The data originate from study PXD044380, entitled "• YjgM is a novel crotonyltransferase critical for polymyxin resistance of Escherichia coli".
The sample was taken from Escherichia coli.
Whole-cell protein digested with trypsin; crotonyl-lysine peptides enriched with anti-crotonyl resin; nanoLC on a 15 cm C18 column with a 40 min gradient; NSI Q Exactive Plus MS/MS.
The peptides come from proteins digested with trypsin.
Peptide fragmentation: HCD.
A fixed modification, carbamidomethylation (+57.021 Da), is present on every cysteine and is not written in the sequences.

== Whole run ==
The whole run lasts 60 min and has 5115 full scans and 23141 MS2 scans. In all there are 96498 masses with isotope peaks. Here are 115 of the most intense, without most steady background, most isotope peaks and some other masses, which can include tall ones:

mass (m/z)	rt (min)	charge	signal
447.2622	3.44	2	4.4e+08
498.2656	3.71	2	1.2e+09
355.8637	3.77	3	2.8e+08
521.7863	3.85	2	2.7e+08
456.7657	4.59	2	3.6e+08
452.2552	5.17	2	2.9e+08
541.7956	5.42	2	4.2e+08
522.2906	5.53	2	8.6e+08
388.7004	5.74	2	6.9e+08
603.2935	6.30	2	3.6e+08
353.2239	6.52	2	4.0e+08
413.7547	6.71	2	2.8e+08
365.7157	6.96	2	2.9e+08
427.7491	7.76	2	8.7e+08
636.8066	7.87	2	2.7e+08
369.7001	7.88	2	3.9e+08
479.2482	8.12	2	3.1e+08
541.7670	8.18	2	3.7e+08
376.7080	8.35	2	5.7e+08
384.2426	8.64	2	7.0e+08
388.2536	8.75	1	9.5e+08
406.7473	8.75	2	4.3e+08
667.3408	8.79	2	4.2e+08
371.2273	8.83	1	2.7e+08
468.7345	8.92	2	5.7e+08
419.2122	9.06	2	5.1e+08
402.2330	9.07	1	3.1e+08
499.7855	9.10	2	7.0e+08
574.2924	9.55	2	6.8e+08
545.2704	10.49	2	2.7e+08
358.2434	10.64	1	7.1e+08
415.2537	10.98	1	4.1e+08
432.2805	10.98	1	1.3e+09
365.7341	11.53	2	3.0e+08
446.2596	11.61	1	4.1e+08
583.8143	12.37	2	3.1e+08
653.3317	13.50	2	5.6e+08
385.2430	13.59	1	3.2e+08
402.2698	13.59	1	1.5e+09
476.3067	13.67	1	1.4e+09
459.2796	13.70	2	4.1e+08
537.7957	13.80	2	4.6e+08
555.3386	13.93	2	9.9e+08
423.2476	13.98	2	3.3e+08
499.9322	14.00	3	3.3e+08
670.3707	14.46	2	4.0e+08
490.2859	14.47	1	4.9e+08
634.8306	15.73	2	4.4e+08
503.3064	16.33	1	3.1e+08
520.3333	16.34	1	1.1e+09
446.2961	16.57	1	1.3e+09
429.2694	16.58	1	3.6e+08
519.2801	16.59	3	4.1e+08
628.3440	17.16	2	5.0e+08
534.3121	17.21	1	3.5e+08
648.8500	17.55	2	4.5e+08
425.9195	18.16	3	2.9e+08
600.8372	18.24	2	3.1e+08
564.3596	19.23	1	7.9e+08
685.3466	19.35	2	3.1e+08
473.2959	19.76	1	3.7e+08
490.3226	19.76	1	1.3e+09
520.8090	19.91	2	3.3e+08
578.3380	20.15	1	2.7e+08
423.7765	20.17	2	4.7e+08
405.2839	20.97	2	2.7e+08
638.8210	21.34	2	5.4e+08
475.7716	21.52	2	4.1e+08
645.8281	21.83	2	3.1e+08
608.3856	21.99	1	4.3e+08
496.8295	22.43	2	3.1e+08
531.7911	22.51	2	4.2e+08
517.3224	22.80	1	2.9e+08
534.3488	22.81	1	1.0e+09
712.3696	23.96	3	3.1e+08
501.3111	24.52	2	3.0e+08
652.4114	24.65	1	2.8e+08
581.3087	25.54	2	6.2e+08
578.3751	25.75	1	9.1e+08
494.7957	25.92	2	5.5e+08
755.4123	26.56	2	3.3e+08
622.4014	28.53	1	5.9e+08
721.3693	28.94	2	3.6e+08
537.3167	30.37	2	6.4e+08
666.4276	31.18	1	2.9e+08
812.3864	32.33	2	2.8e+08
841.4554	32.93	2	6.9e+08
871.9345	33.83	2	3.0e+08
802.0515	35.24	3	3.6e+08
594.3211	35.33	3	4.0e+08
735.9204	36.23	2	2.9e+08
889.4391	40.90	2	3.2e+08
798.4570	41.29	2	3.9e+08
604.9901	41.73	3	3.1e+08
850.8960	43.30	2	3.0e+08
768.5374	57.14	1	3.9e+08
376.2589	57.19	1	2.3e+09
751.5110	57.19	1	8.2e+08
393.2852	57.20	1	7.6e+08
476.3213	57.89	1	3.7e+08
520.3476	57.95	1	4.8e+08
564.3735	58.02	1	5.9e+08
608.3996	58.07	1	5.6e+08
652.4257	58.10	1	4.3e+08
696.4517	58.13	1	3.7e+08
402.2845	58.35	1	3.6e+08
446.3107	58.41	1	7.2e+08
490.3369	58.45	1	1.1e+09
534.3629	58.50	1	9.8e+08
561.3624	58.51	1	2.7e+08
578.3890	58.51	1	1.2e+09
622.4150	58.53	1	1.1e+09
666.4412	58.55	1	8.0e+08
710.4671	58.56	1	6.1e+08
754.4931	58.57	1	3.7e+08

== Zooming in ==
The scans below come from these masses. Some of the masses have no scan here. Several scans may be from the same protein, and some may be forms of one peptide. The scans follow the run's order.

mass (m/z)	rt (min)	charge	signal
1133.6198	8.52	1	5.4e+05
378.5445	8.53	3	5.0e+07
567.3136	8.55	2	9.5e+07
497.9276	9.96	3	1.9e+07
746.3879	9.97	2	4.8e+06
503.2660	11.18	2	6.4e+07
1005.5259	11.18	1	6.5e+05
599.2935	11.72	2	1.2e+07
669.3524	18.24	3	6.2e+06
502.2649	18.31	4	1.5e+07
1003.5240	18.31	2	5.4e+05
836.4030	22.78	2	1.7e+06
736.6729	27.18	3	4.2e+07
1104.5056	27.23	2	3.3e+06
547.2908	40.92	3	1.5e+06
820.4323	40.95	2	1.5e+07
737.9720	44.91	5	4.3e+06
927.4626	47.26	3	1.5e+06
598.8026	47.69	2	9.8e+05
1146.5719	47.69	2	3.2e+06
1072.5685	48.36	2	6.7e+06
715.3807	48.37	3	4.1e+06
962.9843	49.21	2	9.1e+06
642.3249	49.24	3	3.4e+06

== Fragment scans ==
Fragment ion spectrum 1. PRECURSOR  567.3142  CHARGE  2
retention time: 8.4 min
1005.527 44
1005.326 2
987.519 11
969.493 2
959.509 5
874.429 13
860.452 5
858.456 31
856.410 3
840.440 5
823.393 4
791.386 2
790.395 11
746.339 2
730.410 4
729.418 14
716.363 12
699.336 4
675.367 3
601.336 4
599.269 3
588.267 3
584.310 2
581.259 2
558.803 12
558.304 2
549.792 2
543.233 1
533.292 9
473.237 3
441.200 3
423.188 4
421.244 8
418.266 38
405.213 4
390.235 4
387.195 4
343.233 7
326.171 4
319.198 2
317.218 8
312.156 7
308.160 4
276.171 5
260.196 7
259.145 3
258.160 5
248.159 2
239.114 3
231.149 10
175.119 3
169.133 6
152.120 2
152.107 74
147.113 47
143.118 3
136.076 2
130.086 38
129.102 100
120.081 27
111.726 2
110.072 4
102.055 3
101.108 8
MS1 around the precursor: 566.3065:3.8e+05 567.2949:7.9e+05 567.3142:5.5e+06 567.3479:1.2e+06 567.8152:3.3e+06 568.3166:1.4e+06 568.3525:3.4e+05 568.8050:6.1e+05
Fragment annotation:
ion	m/z
a1+	101.108
imm E	102.055
imm F	120.081
y1-H2O+	129.102
y1-NH3+	130.086
y1+	147.113
b2-H2O+	258.160
b2-NH3+	259.145
y2+	260.196
b2+	276.171
int. EK[Crotonyl]-H2O	308.160
int. K[Crotonyl]D	312.156
y3+	317.218
int. EK[Crotonyl]	326.171
b3+	405.213
y4+	418.266
int. EK[Crotonyl]D-H2O	423.188
int. EK[Crotonyl]D	441.200
int. FEK[Crotonyl]	473.237
y5+	533.292
precursor-H2O++	558.304
precursor-NH3++	558.803
b4-NH3+	584.310
int. FEK[Crotonyl]D	588.267
b4+	601.336
b5-NH3+	699.336
b5+	716.363
y6+	729.418
y7-H2O+	840.440
b7-H2O+	856.410
y7+	858.456
b7+	874.429
b8-H2O+	969.493
b8+	987.519
y8+	1005.527
Sequence: KFEK[Crotonyl]DTGIK (0.99)

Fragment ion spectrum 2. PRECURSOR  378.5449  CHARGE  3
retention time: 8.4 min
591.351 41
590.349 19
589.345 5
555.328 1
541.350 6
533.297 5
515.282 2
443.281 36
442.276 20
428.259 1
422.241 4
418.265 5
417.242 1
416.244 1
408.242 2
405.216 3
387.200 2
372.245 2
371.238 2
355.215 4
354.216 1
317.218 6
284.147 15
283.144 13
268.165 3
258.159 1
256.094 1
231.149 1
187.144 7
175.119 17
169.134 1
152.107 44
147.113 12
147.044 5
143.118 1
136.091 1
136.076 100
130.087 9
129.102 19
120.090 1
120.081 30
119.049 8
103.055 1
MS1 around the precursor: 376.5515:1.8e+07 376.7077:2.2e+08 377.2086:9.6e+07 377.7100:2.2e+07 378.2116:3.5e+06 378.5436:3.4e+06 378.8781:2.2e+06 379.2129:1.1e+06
Same neutral mass as scan 1, at another charge and at about the same time. Recurring here: that scan's b3+, y1+, y3+, y4+ and y5+.
Fragment annotation:
ion	m/z
imm F	120.081
y1-H2O+	129.102
y1-NH3+	130.087
y1+	147.113
b2-H2O+	258.159
y3+	317.218
b3-H2O+	387.200
b3+	405.216
y4+	418.265
y5-H2O+	515.282
y5+	533.297
Sequence: KFEK[Crotonyl]DTGIK (0.90); or K[Crotonyl]FEKDTGIK (0.05)
Same sequence; the site is what is uncertain.

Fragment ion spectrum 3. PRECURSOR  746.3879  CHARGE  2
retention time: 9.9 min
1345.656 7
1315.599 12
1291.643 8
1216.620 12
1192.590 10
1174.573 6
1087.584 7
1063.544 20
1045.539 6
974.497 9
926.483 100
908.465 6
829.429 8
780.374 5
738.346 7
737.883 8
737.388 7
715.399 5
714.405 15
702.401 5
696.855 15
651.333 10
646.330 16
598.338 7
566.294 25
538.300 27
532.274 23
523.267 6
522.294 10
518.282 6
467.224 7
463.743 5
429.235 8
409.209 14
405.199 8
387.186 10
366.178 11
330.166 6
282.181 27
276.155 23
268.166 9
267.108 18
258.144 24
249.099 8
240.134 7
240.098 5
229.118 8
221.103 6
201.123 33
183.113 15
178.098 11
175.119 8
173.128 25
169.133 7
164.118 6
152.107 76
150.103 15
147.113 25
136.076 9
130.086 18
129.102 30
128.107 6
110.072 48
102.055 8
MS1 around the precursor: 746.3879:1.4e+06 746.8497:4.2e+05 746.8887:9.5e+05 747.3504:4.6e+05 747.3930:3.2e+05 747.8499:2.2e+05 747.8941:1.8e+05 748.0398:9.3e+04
Fragment annotation:
ion	m/z
imm E	102.055
imm H	110.072
y1-H2O+	129.102
y1-NH3+	130.086
y1+	147.113
a2+	173.128
b2-H2O+	183.113
b2+	201.123
int. VE	229.118
int. EH-H2O	249.099
y2-H2O+	258.144
int. EH	267.108
y2+	276.155
b3-H2O+	282.181
int. TVE	330.166
int. VEH	366.178
y3-H2O+	387.186
y3+	405.199
int. PDK[Crotonyl]	409.209
b4+	429.235
y7++	463.743
int. TVEH	467.224
y4+	518.282
int. PDK[Crotonyl]L	522.294
y8-H2O++	523.267
y8++	532.274
a5+	538.300
b5+	566.294
y10++	646.330
int. PDK[Crotonyl]LE	651.333
y11++	696.855
y5+	714.405
precursor-H2O++	737.388
int. PDK[Crotonyl]LEE	780.374
y6+	829.429
y7-H2O+	908.465
y7+	926.483
b8+	974.497
y8-H2O+	1045.539
y8+	1063.544
b9+	1087.584
y9-H2O+	1174.573
y9+	1192.590
b10+	1216.620
y10+	1291.643
b11+	1345.656
Sequence: VTVEHPDK[Crotonyl]LEEK (0.99)

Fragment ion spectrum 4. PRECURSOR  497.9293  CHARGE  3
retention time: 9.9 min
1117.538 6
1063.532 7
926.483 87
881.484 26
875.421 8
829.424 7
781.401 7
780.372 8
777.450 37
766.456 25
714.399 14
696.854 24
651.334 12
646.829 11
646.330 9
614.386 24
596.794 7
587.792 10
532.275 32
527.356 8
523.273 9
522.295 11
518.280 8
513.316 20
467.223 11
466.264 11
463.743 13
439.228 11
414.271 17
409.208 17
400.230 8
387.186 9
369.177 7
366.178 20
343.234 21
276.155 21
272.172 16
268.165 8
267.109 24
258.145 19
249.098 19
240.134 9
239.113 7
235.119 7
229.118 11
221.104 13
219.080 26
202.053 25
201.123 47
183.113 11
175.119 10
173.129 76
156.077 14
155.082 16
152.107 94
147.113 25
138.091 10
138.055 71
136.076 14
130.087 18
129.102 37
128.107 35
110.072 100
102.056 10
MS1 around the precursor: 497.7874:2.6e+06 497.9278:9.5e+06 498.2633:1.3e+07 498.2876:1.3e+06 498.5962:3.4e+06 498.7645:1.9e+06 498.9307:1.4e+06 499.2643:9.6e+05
The same neutral mass as scan 3, in a different charge state and at about the same time. The peaks in common include that scan's y5+, y6+, y7+, y7++, y8+, y8++, y10++ and y11++.
Fragment annotation:
ion	m/z
imm E	102.056
imm H	110.072
y1-H2O+	129.102
y1-NH3+	130.087
y1+	147.113
a2+	173.129
b2-H2O+	183.113
b2+	201.123
int. VE	229.118
int. HP	235.119
int. EH-CO	239.113
int. EH-H2O	249.098
y2-H2O+	258.145
int. EH	267.109
y2+	276.155
int. VEH	366.178
y3-H2O+	387.186
int. PDK[Crotonyl]	409.208
y7++	463.743
int. TVEH	467.223
y4+	518.280
int. PDK[Crotonyl]L	522.295
y8-H2O++	523.273
y8++	532.275
y9-H2O++	587.792
y9++	596.794
y10++	646.330
y10++ isotope	646.829
int. PDK[Crotonyl]LE	651.334
y11++	696.854
y5+	714.399
int. PDK[Crotonyl]LEE	780.372
y6+	829.424
y7+	926.483
y8+	1063.532
Sequence: VTVEHPDK[Crotonyl]LEEK (0.99)

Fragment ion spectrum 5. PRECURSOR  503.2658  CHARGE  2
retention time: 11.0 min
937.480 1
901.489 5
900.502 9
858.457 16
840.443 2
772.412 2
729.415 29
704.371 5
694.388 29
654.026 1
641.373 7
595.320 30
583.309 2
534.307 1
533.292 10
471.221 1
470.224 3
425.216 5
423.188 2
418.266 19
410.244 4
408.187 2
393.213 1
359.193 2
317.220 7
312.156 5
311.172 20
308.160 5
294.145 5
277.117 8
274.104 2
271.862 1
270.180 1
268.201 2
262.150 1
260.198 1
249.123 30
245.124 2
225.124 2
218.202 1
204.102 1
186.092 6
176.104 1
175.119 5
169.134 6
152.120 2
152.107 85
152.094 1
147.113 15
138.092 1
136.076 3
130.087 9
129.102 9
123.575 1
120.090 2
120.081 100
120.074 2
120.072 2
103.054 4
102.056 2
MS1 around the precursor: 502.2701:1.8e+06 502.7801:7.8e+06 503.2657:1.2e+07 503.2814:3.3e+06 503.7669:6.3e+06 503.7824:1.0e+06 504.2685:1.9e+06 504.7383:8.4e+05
Against scan 2, the neutral mass is about 128.10 Da lighter. The peaks in common include scan 2's y1+, y3+, y4+ and y5+. Shifted by that mass: scan 2's b3+ to 277.117 (b2+ here).
Fragment annotation:
ion	m/z
imm E	102.056
imm F	120.081
y1-H2O+	129.102
y1-NH3+	130.087
y1+	147.113
a2+	249.123
y2+	260.198
int. DTG	274.104
b2+	277.117
int. K[Crotonyl]D	312.156
y3+	317.220
y4+	418.266
int. K[Crotonyl]DTG	470.224
y5+	533.292
y6+	729.415
y7-H2O+	840.443
y7+	858.457
Sequence: FEK[Crotonyl]DTGIK (0.99)

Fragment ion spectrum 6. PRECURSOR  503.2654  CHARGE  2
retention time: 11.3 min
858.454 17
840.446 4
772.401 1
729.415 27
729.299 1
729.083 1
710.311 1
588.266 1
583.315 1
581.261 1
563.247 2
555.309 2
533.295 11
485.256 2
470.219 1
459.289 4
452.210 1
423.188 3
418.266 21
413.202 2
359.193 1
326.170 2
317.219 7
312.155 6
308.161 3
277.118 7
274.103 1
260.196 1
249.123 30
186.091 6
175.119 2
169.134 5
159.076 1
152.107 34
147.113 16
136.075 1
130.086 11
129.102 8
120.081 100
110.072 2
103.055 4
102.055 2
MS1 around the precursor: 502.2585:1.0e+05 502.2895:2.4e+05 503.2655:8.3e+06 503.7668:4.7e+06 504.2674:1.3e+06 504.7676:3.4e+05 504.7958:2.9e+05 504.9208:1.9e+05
Same precursor as scan 5 and at about the same time. The peaks in common include that scan's b2+, y1+, y2+, y3+, y4+, y5+, y6+ and y7+.
Fragment annotation:
ion	m/z
imm E	102.055
imm F	120.081
y1-H2O+	129.102
y1-NH3+	130.086
y1+	147.113
int. TG	159.076
a2+	249.123
y2+	260.196
int. DTG	274.103
b2+	277.118
int. EK[Crotonyl]-H2O	308.161
int. K[Crotonyl]D	312.155
y3+	317.219
int. EK[Crotonyl]	326.170
int. K[Crotonyl]DT	413.202
y4+	418.266
y5+	533.295
b4+	588.266
y6+	729.415
y7-H2O+	840.446
y7+	858.454
Sequence: FEK[Crotonyl]DTGIK (0.99)

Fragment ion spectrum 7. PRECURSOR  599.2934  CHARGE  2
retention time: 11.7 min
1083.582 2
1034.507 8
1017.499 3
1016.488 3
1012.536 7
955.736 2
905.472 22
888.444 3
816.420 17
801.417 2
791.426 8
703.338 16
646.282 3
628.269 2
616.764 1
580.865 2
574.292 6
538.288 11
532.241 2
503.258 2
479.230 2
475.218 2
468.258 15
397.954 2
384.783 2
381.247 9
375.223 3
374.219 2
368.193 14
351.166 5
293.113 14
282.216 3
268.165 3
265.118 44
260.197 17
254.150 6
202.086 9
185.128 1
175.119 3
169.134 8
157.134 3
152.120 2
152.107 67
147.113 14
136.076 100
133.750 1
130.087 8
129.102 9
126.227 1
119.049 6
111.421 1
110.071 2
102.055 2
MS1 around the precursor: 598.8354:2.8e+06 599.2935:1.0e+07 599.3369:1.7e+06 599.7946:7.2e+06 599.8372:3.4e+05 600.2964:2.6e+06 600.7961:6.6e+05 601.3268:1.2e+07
Fragment annotation:
ion	m/z
imm E	102.055
y1-H2O+	129.102
y1-NH3+	130.087
imm Y	136.076
y1+	147.113
int. GK[Crotonyl]	254.150
y2+	260.197
a2+	265.118
b2+	293.113
int. NGK[Crotonyl]	368.193
y3+	375.223
int. K[Crotonyl]YD	475.218
int. GK[Crotonyl]YD	532.241
y4+	538.288
y6+	791.426
y7-NH3+	888.444
y7+	905.472
y8-H2O+	1016.488
y8-NH3+	1017.499
y8+	1034.507
Sequence: YENGK[Crotonyl]YDIK (0.99)

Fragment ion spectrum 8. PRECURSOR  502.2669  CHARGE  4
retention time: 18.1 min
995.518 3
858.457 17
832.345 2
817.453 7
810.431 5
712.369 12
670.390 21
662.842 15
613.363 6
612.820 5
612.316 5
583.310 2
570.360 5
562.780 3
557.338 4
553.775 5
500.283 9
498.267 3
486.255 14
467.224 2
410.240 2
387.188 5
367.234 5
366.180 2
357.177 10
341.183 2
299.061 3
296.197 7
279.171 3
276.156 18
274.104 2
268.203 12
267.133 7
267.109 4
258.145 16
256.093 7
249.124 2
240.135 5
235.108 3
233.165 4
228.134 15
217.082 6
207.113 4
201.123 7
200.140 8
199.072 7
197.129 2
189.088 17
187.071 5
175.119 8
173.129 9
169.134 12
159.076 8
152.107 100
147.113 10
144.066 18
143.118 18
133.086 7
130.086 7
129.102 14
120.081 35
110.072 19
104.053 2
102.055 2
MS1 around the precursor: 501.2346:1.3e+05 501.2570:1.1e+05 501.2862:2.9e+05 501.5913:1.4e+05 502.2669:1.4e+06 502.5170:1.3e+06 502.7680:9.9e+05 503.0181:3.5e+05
Fragment annotation:
ion	m/z
imm E	102.055
imm H	110.072
y1-H2O+	129.102
y1-NH3+	130.086
y1+	147.113
a2+	189.088
b2-H2O+	199.072
b2+	217.082
b3-H2O+	256.093
y2-H2O+	258.145
b3+	274.104
y2+	276.156
int. PDK	341.183
int. VEH	366.180
int. GIK[Crotonyl]	367.234
b4+	387.188
int. TVEH	467.224
int. DKLE	486.255
y8++	498.267
y9-H2O++	553.775
y9++	562.780
b5+	583.310
y10++	612.316
y10++ isotope	612.820
y11++	662.842
y12++	712.369
y13++	810.431
y7+	858.457
y8+	995.518
Sequence: DTGIK[Crotonyl]VTVEHPDKLEEK (0.99)

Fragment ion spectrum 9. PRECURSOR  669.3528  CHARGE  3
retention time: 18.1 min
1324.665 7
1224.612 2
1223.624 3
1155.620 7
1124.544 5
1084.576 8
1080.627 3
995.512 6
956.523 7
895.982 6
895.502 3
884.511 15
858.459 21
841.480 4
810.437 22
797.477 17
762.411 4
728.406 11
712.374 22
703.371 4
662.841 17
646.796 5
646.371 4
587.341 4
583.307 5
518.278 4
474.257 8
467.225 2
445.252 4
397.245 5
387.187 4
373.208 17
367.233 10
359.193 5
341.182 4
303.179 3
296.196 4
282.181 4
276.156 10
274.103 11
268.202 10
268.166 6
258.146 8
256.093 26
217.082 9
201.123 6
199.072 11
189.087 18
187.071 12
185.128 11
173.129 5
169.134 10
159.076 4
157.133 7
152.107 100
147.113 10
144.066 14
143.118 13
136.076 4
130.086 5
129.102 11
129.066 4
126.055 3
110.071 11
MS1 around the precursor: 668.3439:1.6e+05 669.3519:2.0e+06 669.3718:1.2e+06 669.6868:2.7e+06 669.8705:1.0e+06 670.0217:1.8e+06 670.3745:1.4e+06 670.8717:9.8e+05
Same neutral mass as scan 8, in a different charge state and at about the same time. The peaks in common include that scan's b5+, y1+, y2+, y7+, y8+, y11++, y12++ and y13++.
Fragment annotation:
ion	m/z
imm H	110.071
y1-H2O+	129.102
y1-NH3+	130.086
y1+	147.113
a2+	189.087
b2-H2O+	199.072
b2+	217.082
b3-H2O+	256.093
y2-H2O+	258.146
b3+	274.103
y2+	276.156
int. PDK	341.182
a4+	359.193
int. GIK[Crotonyl]	367.233
b4+	387.187
int. K[Crotonyl]VT	397.245
int. TVEH	467.225
y4+	518.278
b5+	583.307
y5+	646.371
y11++	662.841
y12-H2O++	703.371
y12++	712.374
y13++	810.437
y7+	858.459
y15++	895.502
y8+	995.512
y9+	1124.544
y10+	1223.624
y11+	1324.665
Sequence: DTGIK[Crotonyl]VTVEHPDKLEEK (0.99)

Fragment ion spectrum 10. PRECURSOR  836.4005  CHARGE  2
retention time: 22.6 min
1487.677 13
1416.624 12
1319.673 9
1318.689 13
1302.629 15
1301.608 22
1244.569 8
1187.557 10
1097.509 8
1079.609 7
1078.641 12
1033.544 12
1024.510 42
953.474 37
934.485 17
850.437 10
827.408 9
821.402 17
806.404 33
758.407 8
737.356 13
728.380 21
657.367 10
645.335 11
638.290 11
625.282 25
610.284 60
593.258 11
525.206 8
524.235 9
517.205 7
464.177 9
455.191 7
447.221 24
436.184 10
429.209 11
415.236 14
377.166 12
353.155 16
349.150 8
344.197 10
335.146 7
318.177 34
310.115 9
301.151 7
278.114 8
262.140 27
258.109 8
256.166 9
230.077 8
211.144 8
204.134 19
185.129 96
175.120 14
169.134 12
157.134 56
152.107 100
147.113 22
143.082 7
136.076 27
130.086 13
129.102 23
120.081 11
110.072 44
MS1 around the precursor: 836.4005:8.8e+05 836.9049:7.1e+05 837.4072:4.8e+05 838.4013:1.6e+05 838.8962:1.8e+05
Fragment annotation:
ion	m/z
imm F	120.081
y1-H2O+	129.102
y1-NH3+	130.086
imm Y	136.076
int. AA	143.082
y1+	147.113
a2+	157.134
b2+	185.129
y2+	204.134
int. DGG	230.077
b3+	256.166
int. AAD	258.109
int. GGY	278.114
y3-NH3+	301.151
y3+	318.177
int. FK[Crotonyl]	344.197
int. GGYA	349.150
int. AFK[Crotonyl]	415.236
y4-H2O+	429.209
y4+	447.221
int. YENG	464.177
y5-NH3+	593.258
y5+	610.284
y6+	806.404
y7+	953.474
y8+	1024.510
y11+	1301.608
y13+	1487.677
Sequence: IAADGGYAFK[Crotonyl]YENGK (0.90)

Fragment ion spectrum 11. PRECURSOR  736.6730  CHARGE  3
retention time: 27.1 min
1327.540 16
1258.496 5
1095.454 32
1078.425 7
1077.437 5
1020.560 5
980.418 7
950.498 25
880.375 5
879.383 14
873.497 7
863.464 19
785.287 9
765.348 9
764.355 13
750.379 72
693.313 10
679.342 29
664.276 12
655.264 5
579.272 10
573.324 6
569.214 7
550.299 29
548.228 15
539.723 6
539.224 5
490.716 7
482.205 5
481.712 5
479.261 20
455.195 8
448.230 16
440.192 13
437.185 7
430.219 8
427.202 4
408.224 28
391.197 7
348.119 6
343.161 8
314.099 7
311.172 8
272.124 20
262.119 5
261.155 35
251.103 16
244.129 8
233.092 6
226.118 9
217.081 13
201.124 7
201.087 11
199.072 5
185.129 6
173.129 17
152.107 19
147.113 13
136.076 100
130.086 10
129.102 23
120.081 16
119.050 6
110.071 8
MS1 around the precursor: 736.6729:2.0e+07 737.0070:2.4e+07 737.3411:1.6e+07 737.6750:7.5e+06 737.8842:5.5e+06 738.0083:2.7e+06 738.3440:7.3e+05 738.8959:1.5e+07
Fragment annotation:
ion	m/z
imm H	110.071
imm F	120.081
y1-H2O+	129.102
y1-NH3+	130.086
imm Y	136.076
y1+	147.113
int. SI-CO	173.129
int. IA	185.129
int. DT-H2O	199.072
int. AE	201.087
int. SI	201.124
int. DT	217.081
int. YS-H2O	233.092
y2-NH3+	244.129
int. YS	251.103
y2+	261.155
int. FN	262.119
int. AEA	272.124
b2+	311.172
int. AEAA	343.161
y3-NH3+	391.197
y3+	408.224
b3-H2O+	430.219
b7++	440.192
b3+	448.230
y4+	479.261
b8-H2O++	481.712
b8-NH3++	482.205
b8++	490.716
b9-H2O++	539.224
b9-NH3++	539.723
b9++	548.228
y5+	550.299
b4+	579.272
b11-H2O++	664.276
y6+	679.342
b5+	693.313
y7+	750.379
b6+	764.355
y8+	863.464
b7+	879.383
y9+	950.498
b8+	980.418
b9-H2O+	1077.437
b9-NH3+	1078.425
b9+	1095.454
b11-H2O+	1327.540
Sequence: NK[Crotonyl]HMNADTDYSIAEAAFNK (0.99)

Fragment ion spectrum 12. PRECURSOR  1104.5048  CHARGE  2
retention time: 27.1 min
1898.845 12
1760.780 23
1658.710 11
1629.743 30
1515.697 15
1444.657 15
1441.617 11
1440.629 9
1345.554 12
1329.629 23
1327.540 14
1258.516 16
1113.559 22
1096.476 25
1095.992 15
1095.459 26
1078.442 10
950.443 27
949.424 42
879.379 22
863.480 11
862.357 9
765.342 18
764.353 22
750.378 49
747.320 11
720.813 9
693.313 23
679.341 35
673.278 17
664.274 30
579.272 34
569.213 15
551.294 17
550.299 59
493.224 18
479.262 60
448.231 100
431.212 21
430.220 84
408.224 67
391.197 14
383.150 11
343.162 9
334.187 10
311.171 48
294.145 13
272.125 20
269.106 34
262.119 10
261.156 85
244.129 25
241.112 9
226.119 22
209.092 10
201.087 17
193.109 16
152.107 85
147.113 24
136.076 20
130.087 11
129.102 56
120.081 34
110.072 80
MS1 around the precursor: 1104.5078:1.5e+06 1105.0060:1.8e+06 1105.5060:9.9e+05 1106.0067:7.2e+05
The same neutral mass as scan 11, at another charge and at about the same time. Recurring here: scan 11's b9+, y1+, y2+, y3+, y4+, y5+, y6+ and y7+.
Fragment annotation:
ion	m/z
imm H	110.072
imm F	120.081
y1-H2O+	129.102
y1-NH3+	130.087
imm Y	136.076
y1+	147.113
int. AE	201.087
int. HM-CO	241.112
y2-NH3+	244.129
y2+	261.156
int. FN	262.119
int. HM	269.106
int. AEA	272.125
b2-NH3+	294.145
b2+	311.171
int. K[Crotonyl]H	334.187
int. AEAA	343.162
int. HMN	383.150
y3-NH3+	391.197
y3+	408.224
b3-H2O+	430.220
b3+	448.231
y4+	479.262
y5+	550.299
b4+	579.272
b11-H2O++	664.274
b11++	673.278
y6+	679.341
b5+	693.313
b12-H2O++	720.813
b6-NH3+	747.320
y7+	750.378
b6+	764.353
b13++	765.342
b7-NH3+	862.357
b7+	879.379
y17++	949.424
b9+	1095.459
precursor-NH3++	1095.992
y10+	1113.559
b10+	1258.516
b11-H2O+	1327.540
y12+	1329.629
b11+	1345.554
b12-H2O+	1440.629
b12-NH3+	1441.617
y13+	1444.657
y14+	1515.697
y15+	1629.743
b14+	1658.710
y16+	1760.780
Sequence: NK[Crotonyl]HMNADTDYSIAEAAFNK (0.99)

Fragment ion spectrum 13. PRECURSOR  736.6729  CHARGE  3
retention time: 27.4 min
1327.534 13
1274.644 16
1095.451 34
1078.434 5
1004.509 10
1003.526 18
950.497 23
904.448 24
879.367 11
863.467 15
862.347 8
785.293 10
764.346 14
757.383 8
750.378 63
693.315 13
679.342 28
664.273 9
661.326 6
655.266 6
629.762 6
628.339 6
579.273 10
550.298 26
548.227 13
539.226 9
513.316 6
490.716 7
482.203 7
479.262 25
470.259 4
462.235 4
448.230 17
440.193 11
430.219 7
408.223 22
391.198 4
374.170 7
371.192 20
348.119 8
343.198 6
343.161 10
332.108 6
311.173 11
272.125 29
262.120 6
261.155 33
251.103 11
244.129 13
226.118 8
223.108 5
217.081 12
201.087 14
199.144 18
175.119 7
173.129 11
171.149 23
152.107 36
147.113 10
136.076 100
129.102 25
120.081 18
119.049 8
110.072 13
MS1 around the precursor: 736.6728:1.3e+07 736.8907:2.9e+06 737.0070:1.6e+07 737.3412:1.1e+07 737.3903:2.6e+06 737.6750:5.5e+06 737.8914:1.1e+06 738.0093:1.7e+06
Same precursor as scan 11 and at about the same time. Shared peaks include scan 11's y2+, y3+, y4+, y5+, y6+, y7+, y8+ and y9+.
Fragment annotation:
ion	m/z
imm H	110.072
imm F	120.081
y1-H2O+	129.102
imm Y	136.076
y1+	147.113
int. AE	201.087
int. DT	217.081
int. YS-CO	223.108
y2-NH3+	244.129
int. YS	251.103
y2+	261.155
int. FN	262.120
int. AEA	272.125
b2+	311.173
int. DTD	332.108
int. AEAA	343.161
b6-NH3++	374.170
y3-NH3+	391.198
y3+	408.223
b3-H2O+	430.219
b7++	440.193
b3+	448.230
y4-NH3+	462.235
y4+	479.262
b8-NH3++	482.203
b8++	490.716
b9-H2O++	539.226
b9++	548.227
y5+	550.298
b4+	579.273
b10++	629.762
y6-H2O+	661.326
b11-H2O++	664.273
y6+	679.342
b5+	693.315
y7+	750.378
b6+	764.346
b7-NH3+	862.347
y8+	863.467
y9+	950.497
b9-NH3+	1078.434
b9+	1095.451
b11-H2O+	1327.534
Sequence: NK[Crotonyl]HMNADTDYSIAEAAFNK (0.99)

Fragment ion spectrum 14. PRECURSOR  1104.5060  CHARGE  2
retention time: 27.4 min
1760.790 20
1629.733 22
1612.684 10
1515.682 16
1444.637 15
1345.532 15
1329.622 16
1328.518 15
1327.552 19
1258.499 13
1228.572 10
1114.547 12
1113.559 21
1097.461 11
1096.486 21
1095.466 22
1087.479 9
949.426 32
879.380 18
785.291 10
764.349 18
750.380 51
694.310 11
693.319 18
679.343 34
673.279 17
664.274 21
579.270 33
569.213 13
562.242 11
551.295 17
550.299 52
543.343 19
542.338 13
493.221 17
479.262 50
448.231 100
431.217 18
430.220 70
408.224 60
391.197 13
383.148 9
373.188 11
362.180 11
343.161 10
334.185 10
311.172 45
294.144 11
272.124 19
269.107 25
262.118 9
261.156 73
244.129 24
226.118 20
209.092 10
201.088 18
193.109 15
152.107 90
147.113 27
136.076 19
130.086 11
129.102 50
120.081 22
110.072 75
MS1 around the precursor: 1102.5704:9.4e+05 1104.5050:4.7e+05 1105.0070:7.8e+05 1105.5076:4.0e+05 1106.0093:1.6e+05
The same neutral mass as scan 11, in a different charge state and at about the same time. Shared peaks include scan 11's b9+, y1+, y2+, y3+, y4+, y5+, y6+ and y7+.
Fragment annotation:
ion	m/z
imm H	110.072
imm F	120.081
y1-H2O+	129.102
y1-NH3+	130.086
imm Y	136.076
y1+	147.113
int. AE	201.088
y2-NH3+	244.129
y2+	261.156
int. FN	262.118
int. HM	269.107
int. AEA	272.124
b2-NH3+	294.144
b2+	311.172
int. K[Crotonyl]H	334.185
int. AEAA	343.161
int. HMN	383.148
y3-NH3+	391.197
y3+	408.224
b3-H2O+	430.220
b3+	448.231
y4+	479.262
y5+	550.299
b4-NH3+	562.242
b4+	579.270
b11-H2O++	664.274
b11++	673.279
y6+	679.343
b5+	693.319
y7+	750.380
b6+	764.349
b7+	879.380
y17++	949.426
b9+	1095.466
y10+	1113.559
y11+	1228.572
b11-H2O+	1327.552
b11-NH3+	1328.518
y12+	1329.622
y14+	1515.682
y15+	1629.733
y16+	1760.790
Sequence: NK[Crotonyl]HMNADTDYSIAEAAFNK (0.99)

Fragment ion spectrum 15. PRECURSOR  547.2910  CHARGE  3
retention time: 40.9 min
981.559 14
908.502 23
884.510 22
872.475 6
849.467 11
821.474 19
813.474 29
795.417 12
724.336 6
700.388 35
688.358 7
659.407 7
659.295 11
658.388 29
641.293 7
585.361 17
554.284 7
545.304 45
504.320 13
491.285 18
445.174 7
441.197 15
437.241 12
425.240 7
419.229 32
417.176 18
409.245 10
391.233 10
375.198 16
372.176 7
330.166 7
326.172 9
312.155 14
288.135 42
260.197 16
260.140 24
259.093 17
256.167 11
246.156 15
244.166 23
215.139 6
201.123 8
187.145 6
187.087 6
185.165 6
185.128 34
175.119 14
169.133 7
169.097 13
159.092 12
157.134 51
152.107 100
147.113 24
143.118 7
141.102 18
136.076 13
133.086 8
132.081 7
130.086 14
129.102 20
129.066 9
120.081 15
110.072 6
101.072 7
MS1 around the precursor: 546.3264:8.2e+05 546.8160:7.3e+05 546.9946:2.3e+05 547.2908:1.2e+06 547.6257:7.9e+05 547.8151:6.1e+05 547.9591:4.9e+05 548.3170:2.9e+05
Fragment annotation:
ion	m/z
y1-H2O+	129.102
y1-NH3+	130.086
y1+	147.113
imm W	159.092
a2+	260.140
y2+	260.197
b2+	288.135
int. EEI	372.176
b3+	417.176
int. LDK[Crotonyl]	425.240
int. DK[Crotonyl]E	441.197
int. WEE	445.174
y8++	491.285
int. LDK[Crotonyl]E	554.284
y4+	585.361
b5-H2O+	641.293
y5+	700.388
y6+	813.474
y7+	884.510
y8+	981.559
Sequence: TWEEIPALDK[Crotonyl]ELK (0.99)

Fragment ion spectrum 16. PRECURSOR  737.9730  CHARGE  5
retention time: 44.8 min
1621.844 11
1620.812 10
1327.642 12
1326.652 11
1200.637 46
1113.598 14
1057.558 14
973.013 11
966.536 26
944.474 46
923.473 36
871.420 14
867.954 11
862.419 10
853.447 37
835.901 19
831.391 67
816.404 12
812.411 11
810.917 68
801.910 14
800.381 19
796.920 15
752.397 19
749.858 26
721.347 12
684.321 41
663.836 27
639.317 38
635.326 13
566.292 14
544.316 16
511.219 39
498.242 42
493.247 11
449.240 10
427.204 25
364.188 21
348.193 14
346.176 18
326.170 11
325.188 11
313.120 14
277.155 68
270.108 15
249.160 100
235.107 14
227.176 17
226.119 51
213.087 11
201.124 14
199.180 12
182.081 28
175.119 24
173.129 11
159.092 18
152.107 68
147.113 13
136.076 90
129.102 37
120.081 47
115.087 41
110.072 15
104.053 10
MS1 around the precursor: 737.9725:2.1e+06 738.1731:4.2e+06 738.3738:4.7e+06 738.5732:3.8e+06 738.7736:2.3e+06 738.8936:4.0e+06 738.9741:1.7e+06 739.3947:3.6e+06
Fragment annotation:
ion	m/z
imm H	110.072
imm F	120.081
imm W	159.092
a2+	173.129
y1+	175.119
int. II-CO	199.180
b2+	201.124
int. PD	213.087
int. PQ	226.119
int. II	227.176
int. DGP	270.108
int. PQV	325.188
int. EK[Crotonyl]	326.170
y3+	427.204
y4+	498.242
b5+	566.292
y10++	635.326
b11++	639.317
y11++	663.836
y5+	684.321
y12++	721.347
y13++	749.858
y14++	800.381
b13-H2O++	801.910
b13++	810.917
y6+	831.391
y15++	835.901
y16-H2O++	862.419
y16++	871.420
b15++	923.473
y7+	944.474
b16++	973.013
y8+	1057.558
y11+	1326.652
Sequence: VTVEHPDKLEEK[Crotonyl]FPQVAATGDGPDIIFWAHDR (0.85); or VTVEHPDK[Crotonyl]LEEKFPQVAATGDGPDIIFWAHDR (0.10)
Same sequence; the site is what is uncertain.

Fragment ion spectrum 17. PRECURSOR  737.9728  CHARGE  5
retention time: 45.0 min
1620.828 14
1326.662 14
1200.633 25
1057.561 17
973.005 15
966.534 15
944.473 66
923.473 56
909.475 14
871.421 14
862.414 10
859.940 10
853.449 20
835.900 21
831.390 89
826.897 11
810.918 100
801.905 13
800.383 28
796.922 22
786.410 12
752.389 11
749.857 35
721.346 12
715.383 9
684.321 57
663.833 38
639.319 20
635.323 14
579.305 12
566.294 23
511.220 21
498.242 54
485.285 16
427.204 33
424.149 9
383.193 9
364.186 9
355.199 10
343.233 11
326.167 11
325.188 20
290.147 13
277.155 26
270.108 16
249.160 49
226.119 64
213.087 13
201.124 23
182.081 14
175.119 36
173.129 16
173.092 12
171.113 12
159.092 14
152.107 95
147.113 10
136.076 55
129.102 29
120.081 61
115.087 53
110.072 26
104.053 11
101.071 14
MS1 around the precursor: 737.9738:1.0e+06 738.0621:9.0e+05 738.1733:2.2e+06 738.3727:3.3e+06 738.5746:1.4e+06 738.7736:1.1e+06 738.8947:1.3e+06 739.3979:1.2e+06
The same precursor as scan 16 and at about the same time. Recurring here: scan 16's y10++, y11+, y11++, y12++, y13++, y14++, y15++ and y16++.
Fragment annotation:
ion	m/z
imm Q	101.071
imm H	110.072
imm F	120.081
imm W	159.092
int. VA	171.113
int. AT	173.092
a2+	173.129
y1+	175.119
b2+	201.124
int. PD	213.087
int. PQ	226.119
int. DGP	270.108
y2+	290.147
int. PQV	325.188
int. GPDI	383.193
y3+	427.204
y4+	498.242
b5+	566.294
y10++	635.323
b11++	639.319
y11++	663.833
y5+	684.321
y12++	721.346
y13++	749.857
y14++	800.383
b13-H2O++	801.905
b13++	810.918
y15-H2O++	826.897
y6+	831.390
y15++	835.900
y16-H2O++	862.414
y16++	871.421
b15++	923.473
y7+	944.473
b16++	973.005
y8+	1057.561
y11+	1326.662
b13+	1620.828
Sequence: VTVEHPDKLEEK[Crotonyl]FPQVAATGDGPDIIFWAHDR (0.90); or VTVEHPDK[Crotonyl]LEEKFPQVAATGDGPDIIFWAHDR (0.05)
Same sequence; the site is what is uncertain.

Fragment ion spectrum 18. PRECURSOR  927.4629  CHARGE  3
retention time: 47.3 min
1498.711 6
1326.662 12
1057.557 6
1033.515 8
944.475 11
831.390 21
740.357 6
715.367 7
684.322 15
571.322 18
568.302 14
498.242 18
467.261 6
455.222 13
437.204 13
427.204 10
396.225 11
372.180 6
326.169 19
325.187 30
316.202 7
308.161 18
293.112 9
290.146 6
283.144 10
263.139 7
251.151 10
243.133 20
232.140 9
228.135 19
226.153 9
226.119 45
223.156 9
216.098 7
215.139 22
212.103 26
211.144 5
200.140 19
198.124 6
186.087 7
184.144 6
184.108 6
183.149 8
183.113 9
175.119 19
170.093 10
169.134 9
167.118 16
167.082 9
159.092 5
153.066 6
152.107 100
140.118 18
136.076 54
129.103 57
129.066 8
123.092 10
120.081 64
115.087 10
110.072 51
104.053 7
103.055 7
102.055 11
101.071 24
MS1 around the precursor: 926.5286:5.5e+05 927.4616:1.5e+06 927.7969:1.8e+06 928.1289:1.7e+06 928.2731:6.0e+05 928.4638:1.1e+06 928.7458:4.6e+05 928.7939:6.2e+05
Compared with scan 17, this peptide measures about 905.46 Da lighter. Shared peaks include that scan's y2+, y3+, y4+, y5+, y6+, y7+, y8+ and y11+. Shifted by that mass: that scan's b13+ to 715.367 (b5+ here).
Fragment annotation:
ion	m/z
imm Q	101.071
imm E	102.055
imm H	110.072
imm F	120.081
imm W	159.092
y1+	175.119
a2+	215.139
b2+	243.133
y2+	290.146
int. PQV	325.187
int. PDI	326.169
b3+	372.180
int. PQVA	396.225
y3+	427.204
int. PQVAA	467.261
y4+	498.242
b4+	568.302
y5+	684.322
b5+	715.367
y6+	831.390
y7+	944.475
y19++	1033.515
y8+	1057.557
y11+	1326.662
y13+	1498.711
Sequence: LEEK[Crotonyl]FPQVAATGDGPDIIFWAHDR (0.99)

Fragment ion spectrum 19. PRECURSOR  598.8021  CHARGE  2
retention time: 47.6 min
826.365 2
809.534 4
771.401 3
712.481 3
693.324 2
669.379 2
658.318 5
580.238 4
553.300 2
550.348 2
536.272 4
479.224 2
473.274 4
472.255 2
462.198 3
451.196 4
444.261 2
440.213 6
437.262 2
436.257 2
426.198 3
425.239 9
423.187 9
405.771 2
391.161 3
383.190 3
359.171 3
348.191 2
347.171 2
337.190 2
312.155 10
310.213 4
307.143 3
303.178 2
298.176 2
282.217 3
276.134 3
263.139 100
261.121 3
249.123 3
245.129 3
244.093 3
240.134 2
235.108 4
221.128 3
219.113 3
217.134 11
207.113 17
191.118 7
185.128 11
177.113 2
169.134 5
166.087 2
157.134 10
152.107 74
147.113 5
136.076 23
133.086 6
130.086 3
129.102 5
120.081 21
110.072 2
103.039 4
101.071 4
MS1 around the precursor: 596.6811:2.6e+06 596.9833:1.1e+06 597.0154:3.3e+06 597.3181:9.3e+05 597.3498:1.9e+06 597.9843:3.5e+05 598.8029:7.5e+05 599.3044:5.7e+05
Fragment annotation:
ion	m/z
imm Q	101.071
imm F	120.081
imm Y	136.076
y1+	166.087
a2+	191.118
b2+	219.113
y2-H2O+	245.129
y2+	263.139
b3+	347.171
int. FQD	391.161
int. DK[Crotonyl]L	425.239
y3+	426.198
int. QDK[Crotonyl]	440.213
b4+	462.198
int. K[Crotonyl]LY	473.274
int. QDK[Crotonyl]L	553.300
b5+	658.318
b6+	771.401
Sequence: AFQDK[Crotonyl]LYPF (0.90)

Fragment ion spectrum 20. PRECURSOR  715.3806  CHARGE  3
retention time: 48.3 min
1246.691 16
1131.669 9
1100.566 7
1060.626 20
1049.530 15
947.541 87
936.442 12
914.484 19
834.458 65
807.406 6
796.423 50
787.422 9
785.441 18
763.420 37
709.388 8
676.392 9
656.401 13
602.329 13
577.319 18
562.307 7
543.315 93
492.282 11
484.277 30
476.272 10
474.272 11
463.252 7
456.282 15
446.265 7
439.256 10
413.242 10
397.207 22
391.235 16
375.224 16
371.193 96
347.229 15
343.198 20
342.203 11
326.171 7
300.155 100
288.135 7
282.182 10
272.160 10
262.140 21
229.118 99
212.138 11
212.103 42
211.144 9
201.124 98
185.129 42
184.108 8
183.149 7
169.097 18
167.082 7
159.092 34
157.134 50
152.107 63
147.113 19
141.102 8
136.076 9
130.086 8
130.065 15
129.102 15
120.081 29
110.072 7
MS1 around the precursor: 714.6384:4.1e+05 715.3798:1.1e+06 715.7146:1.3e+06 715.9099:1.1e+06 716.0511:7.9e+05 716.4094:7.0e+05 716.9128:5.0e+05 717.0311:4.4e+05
Fragment annotation:
ion	m/z
y1-H2O+	129.102
y1-NH3+	130.086
y1+	147.113
imm W	159.092
a2+	201.124
b2+	229.118
y2+	262.140
y5++	272.160
int. IPA	282.182
b3+	342.203
y3+	375.224
int. PPK[Crotonyl]	391.235
int. PALD	397.207
b4+	439.256
y4+	446.265
int. PPK[Crotonyl]T	492.282
y5+	543.315
int. PNPPK[Crotonyl]	602.329
y6+	656.401
y7+	785.441
y13-H2O++	787.422
y13++	796.423
int. PPK[Crotonyl]TWE	807.406
y8+	914.484
y9+	1100.566
Sequence: DLLPNPPK[Crotonyl]TWEEIPALDK (0.99)
Further peaks fit a co-eluting peptide: ALDAIIASVTESLK (2+), giving b2+ 185.129, b3+ 300.155, y3+ 347.229, b4+ 371.193, y4+ 476.272, b5+ 484.277, y5+ 577.319, y6+ 676.392, y7+ 763.420, y8+ 834.458, y9+ 947.541, y10+ 1060.626, y11+ 1131.669, y12+ 1246.691

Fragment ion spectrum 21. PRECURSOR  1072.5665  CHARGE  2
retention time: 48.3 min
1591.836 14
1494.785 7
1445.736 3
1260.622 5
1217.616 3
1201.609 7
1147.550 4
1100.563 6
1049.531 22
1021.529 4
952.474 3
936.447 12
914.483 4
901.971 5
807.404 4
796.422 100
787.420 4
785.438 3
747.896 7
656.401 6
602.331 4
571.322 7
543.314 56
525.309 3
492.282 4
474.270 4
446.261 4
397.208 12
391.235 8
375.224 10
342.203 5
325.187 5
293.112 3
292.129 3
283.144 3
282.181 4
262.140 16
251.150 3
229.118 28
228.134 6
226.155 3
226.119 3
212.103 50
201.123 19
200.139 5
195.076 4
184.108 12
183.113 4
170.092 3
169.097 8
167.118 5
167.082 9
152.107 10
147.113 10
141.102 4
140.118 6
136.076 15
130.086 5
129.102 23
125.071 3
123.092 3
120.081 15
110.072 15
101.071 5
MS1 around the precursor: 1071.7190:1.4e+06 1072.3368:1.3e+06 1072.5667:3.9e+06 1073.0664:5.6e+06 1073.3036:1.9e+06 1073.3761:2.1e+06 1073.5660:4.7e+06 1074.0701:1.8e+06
Same neutral mass as scan 20, at another charge and at about the same time. Recurring here: that scan's y3+, y4+, y5+, y6+, y7+, y8+, y9+ and y13++.
Fragment annotation:
ion	m/z
y1-H2O+	129.102
y1-NH3+	130.086
int. PA-CO	141.102
y1+	147.113
int. PA	169.097
int. PN-CO	184.108
a2+	201.123
int. PN	212.103
b2+	229.118
y2+	262.140
int. IPA	282.181
int. LPN	325.187
b3+	342.203
y3+	375.224
int. PPK[Crotonyl]	391.235
int. PALD	397.208
y4+	446.261
int. PPK[Crotonyl]T	492.282
y5-H2O+	525.309
y5+	543.314
int. PNPPK[Crotonyl]	602.331
y6+	656.401
y12++	747.896
y7+	785.438
y13-H2O++	787.420
y13++	796.422
int. PPK[Crotonyl]TWE	807.404
y15++	901.971
y8+	914.483
y9+	1100.563
y10+	1201.609
y12+	1494.785
y13+	1591.836
Sequence: DLLPNPPK[Crotonyl]TWEEIPALDK (0.99)

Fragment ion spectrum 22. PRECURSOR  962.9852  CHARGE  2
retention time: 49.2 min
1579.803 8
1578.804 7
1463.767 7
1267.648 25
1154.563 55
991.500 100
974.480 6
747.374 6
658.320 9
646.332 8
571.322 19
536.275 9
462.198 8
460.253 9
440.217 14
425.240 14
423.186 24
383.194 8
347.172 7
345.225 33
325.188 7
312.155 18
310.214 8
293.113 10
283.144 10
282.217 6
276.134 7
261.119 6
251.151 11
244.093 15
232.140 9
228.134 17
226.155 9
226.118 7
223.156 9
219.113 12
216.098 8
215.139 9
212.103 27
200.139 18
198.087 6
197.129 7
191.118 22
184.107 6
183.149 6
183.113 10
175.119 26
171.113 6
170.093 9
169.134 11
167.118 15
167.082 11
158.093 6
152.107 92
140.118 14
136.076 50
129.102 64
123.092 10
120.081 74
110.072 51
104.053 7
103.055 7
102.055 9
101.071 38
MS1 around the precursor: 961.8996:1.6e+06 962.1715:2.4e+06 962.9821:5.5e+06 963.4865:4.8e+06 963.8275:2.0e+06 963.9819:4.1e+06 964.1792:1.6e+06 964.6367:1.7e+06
Against scan 19, this peptide measures about 728.37 Da heavier. Recurring here: scan 19's b2+, b3+, b4+ and b5+. Moved by the same mass: that scan's y2+ to 991.500 (y8+ here), y3+ to 1154.563 (y9+ here).
Fragment annotation:
ion	m/z
imm Q	101.071
imm F	120.081
imm Y	136.076
y1-NH3+	158.093
int. AV	171.113
y1+	175.119
a2+	191.118
int. QD-CO	216.098
b2+	219.113
int. QD	244.093
int. FQ	276.134
int. K[Crotonyl]L-CO	282.217
int. K[Crotonyl]L	310.214
int. DK[Crotonyl]	312.155
y3+	345.225
b3+	347.172
int. DK[Crotonyl]L	425.240
int. QDK[Crotonyl]	440.217
y4+	460.253
b4+	462.198
y5+	646.332
b5+	658.320
y6+	747.374
y8-NH3+	974.480
y8+	991.500
y9+	1154.563
y10+	1267.648
y11+	1463.767
y12+	1578.804
y12+ isotope	1579.803
Sequence: AFQDK[Crotonyl]LYPFTWDAVR (0.99)

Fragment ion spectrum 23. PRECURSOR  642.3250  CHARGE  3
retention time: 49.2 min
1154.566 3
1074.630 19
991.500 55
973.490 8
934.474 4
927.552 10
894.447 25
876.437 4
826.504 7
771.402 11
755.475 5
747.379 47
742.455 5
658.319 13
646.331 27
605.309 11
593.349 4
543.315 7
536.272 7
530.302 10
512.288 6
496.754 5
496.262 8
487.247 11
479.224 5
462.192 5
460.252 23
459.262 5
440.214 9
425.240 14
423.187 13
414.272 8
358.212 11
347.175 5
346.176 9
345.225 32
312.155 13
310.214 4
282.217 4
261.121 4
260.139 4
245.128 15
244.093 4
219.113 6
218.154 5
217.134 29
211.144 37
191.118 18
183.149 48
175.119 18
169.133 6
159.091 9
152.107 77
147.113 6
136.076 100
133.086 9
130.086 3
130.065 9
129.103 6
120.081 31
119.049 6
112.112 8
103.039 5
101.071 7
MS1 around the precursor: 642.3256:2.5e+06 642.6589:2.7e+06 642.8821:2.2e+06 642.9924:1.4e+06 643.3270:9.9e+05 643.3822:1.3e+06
Same neutral mass as scan 22, in a different charge state and at about the same time. Shared peaks include scan 22's b5+, y1+, y3+, y4+, y5+, y6+, y8+ and y9+.
Fragment annotation:
ion	m/z
imm Q	101.071
imm F	120.081
imm Y	136.076
imm W	159.091
y1+	175.119
a2+	191.118
int. PF-CO	217.134
b2+	219.113
int. QD	244.093
int. PF	245.128
int. YP	261.121
int. K[Crotonyl]L-CO	282.217
int. K[Crotonyl]L	310.214
int. DK[Crotonyl]	312.155
y3+	345.225
int. PFT	346.176
b3+	347.175
int. DK[Crotonyl]L	425.240
int. QDK[Crotonyl]	440.214
y4+	460.252
y8-H2O++	487.247
y5+	646.331
b5+	658.319
y6+	747.379
b6+	771.402
y7-H2O+	876.437
y7+	894.447
b7+	934.474
y8-H2O+	973.490
y8+	991.500
y9+	1154.566
Sequence: AFQDK[Crotonyl]LYPFTWDAVR (0.99)

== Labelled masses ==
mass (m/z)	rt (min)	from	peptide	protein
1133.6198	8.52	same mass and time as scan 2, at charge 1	KFEK[Crotonyl]DTGIK (site uncertain)	malE
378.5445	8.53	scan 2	KFEK[Crotonyl]DTGIK (site uncertain)	malE
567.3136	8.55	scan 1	KFEK[Crotonyl]DTGIK	malE
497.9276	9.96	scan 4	VTVEHPDK[Crotonyl]LEEK	malE
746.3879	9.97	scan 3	VTVEHPDK[Crotonyl]LEEK	malE
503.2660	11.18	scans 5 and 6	FEK[Crotonyl]DTGIK	malE
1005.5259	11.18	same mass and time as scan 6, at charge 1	FEK[Crotonyl]DTGIK	malE
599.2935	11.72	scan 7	YENGK[Crotonyl]YDIK	malE
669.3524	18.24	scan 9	DTGIK[Crotonyl]VTVEHPDKLEEK	malE
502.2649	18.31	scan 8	DTGIK[Crotonyl]VTVEHPDKLEEK	malE
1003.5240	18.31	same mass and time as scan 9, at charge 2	DTGIK[Crotonyl]VTVEHPDKLEEK	malE
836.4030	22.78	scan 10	IAADGGYAFK[Crotonyl]YENGK	malE
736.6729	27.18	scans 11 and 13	NK[Crotonyl]HMNADTDYSIAEAAFNK	malE
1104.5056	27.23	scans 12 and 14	NK[Crotonyl]HMNADTDYSIAEAAFNK	malE
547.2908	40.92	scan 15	TWEEIPALDK[Crotonyl]ELK	malE
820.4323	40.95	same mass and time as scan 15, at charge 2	TWEEIPALDK[Crotonyl]ELK	malE
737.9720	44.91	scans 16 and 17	VTVEHPDKLEEK[Crotonyl]FPQVAATGDGPDIIFWAHDR (site uncertain)	malE
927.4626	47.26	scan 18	LEEK[Crotonyl]FPQVAATGDGPDIIFWAHDR	malE
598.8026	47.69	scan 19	AFQDK[Crotonyl]LYPF	malE
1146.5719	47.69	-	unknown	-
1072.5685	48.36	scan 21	DLLPNPPK[Crotonyl]TWEEIPALDK	malE
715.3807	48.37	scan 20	DLLPNPPK[Crotonyl]TWEEIPALDK	malE
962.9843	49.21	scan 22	AFQDK[Crotonyl]LYPFTWDAVR	malE
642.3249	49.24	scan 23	AFQDK[Crotonyl]LYPFTWDAVR	malE

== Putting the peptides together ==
- Scans 1, 2, 3, 4, 5, 6, 7, 8, 9, 10, 11, 12, 13, 14, 15, 16, 17, 18, 19, 20, 21, 22 and 23: 13 peptides of Maltose/maltodextrin-binding periplasmic protein (malE, P0AEY0). These scans cover residues 52-92, 110-124, 146-166, 187-205 and 227-245 of its 396 residues.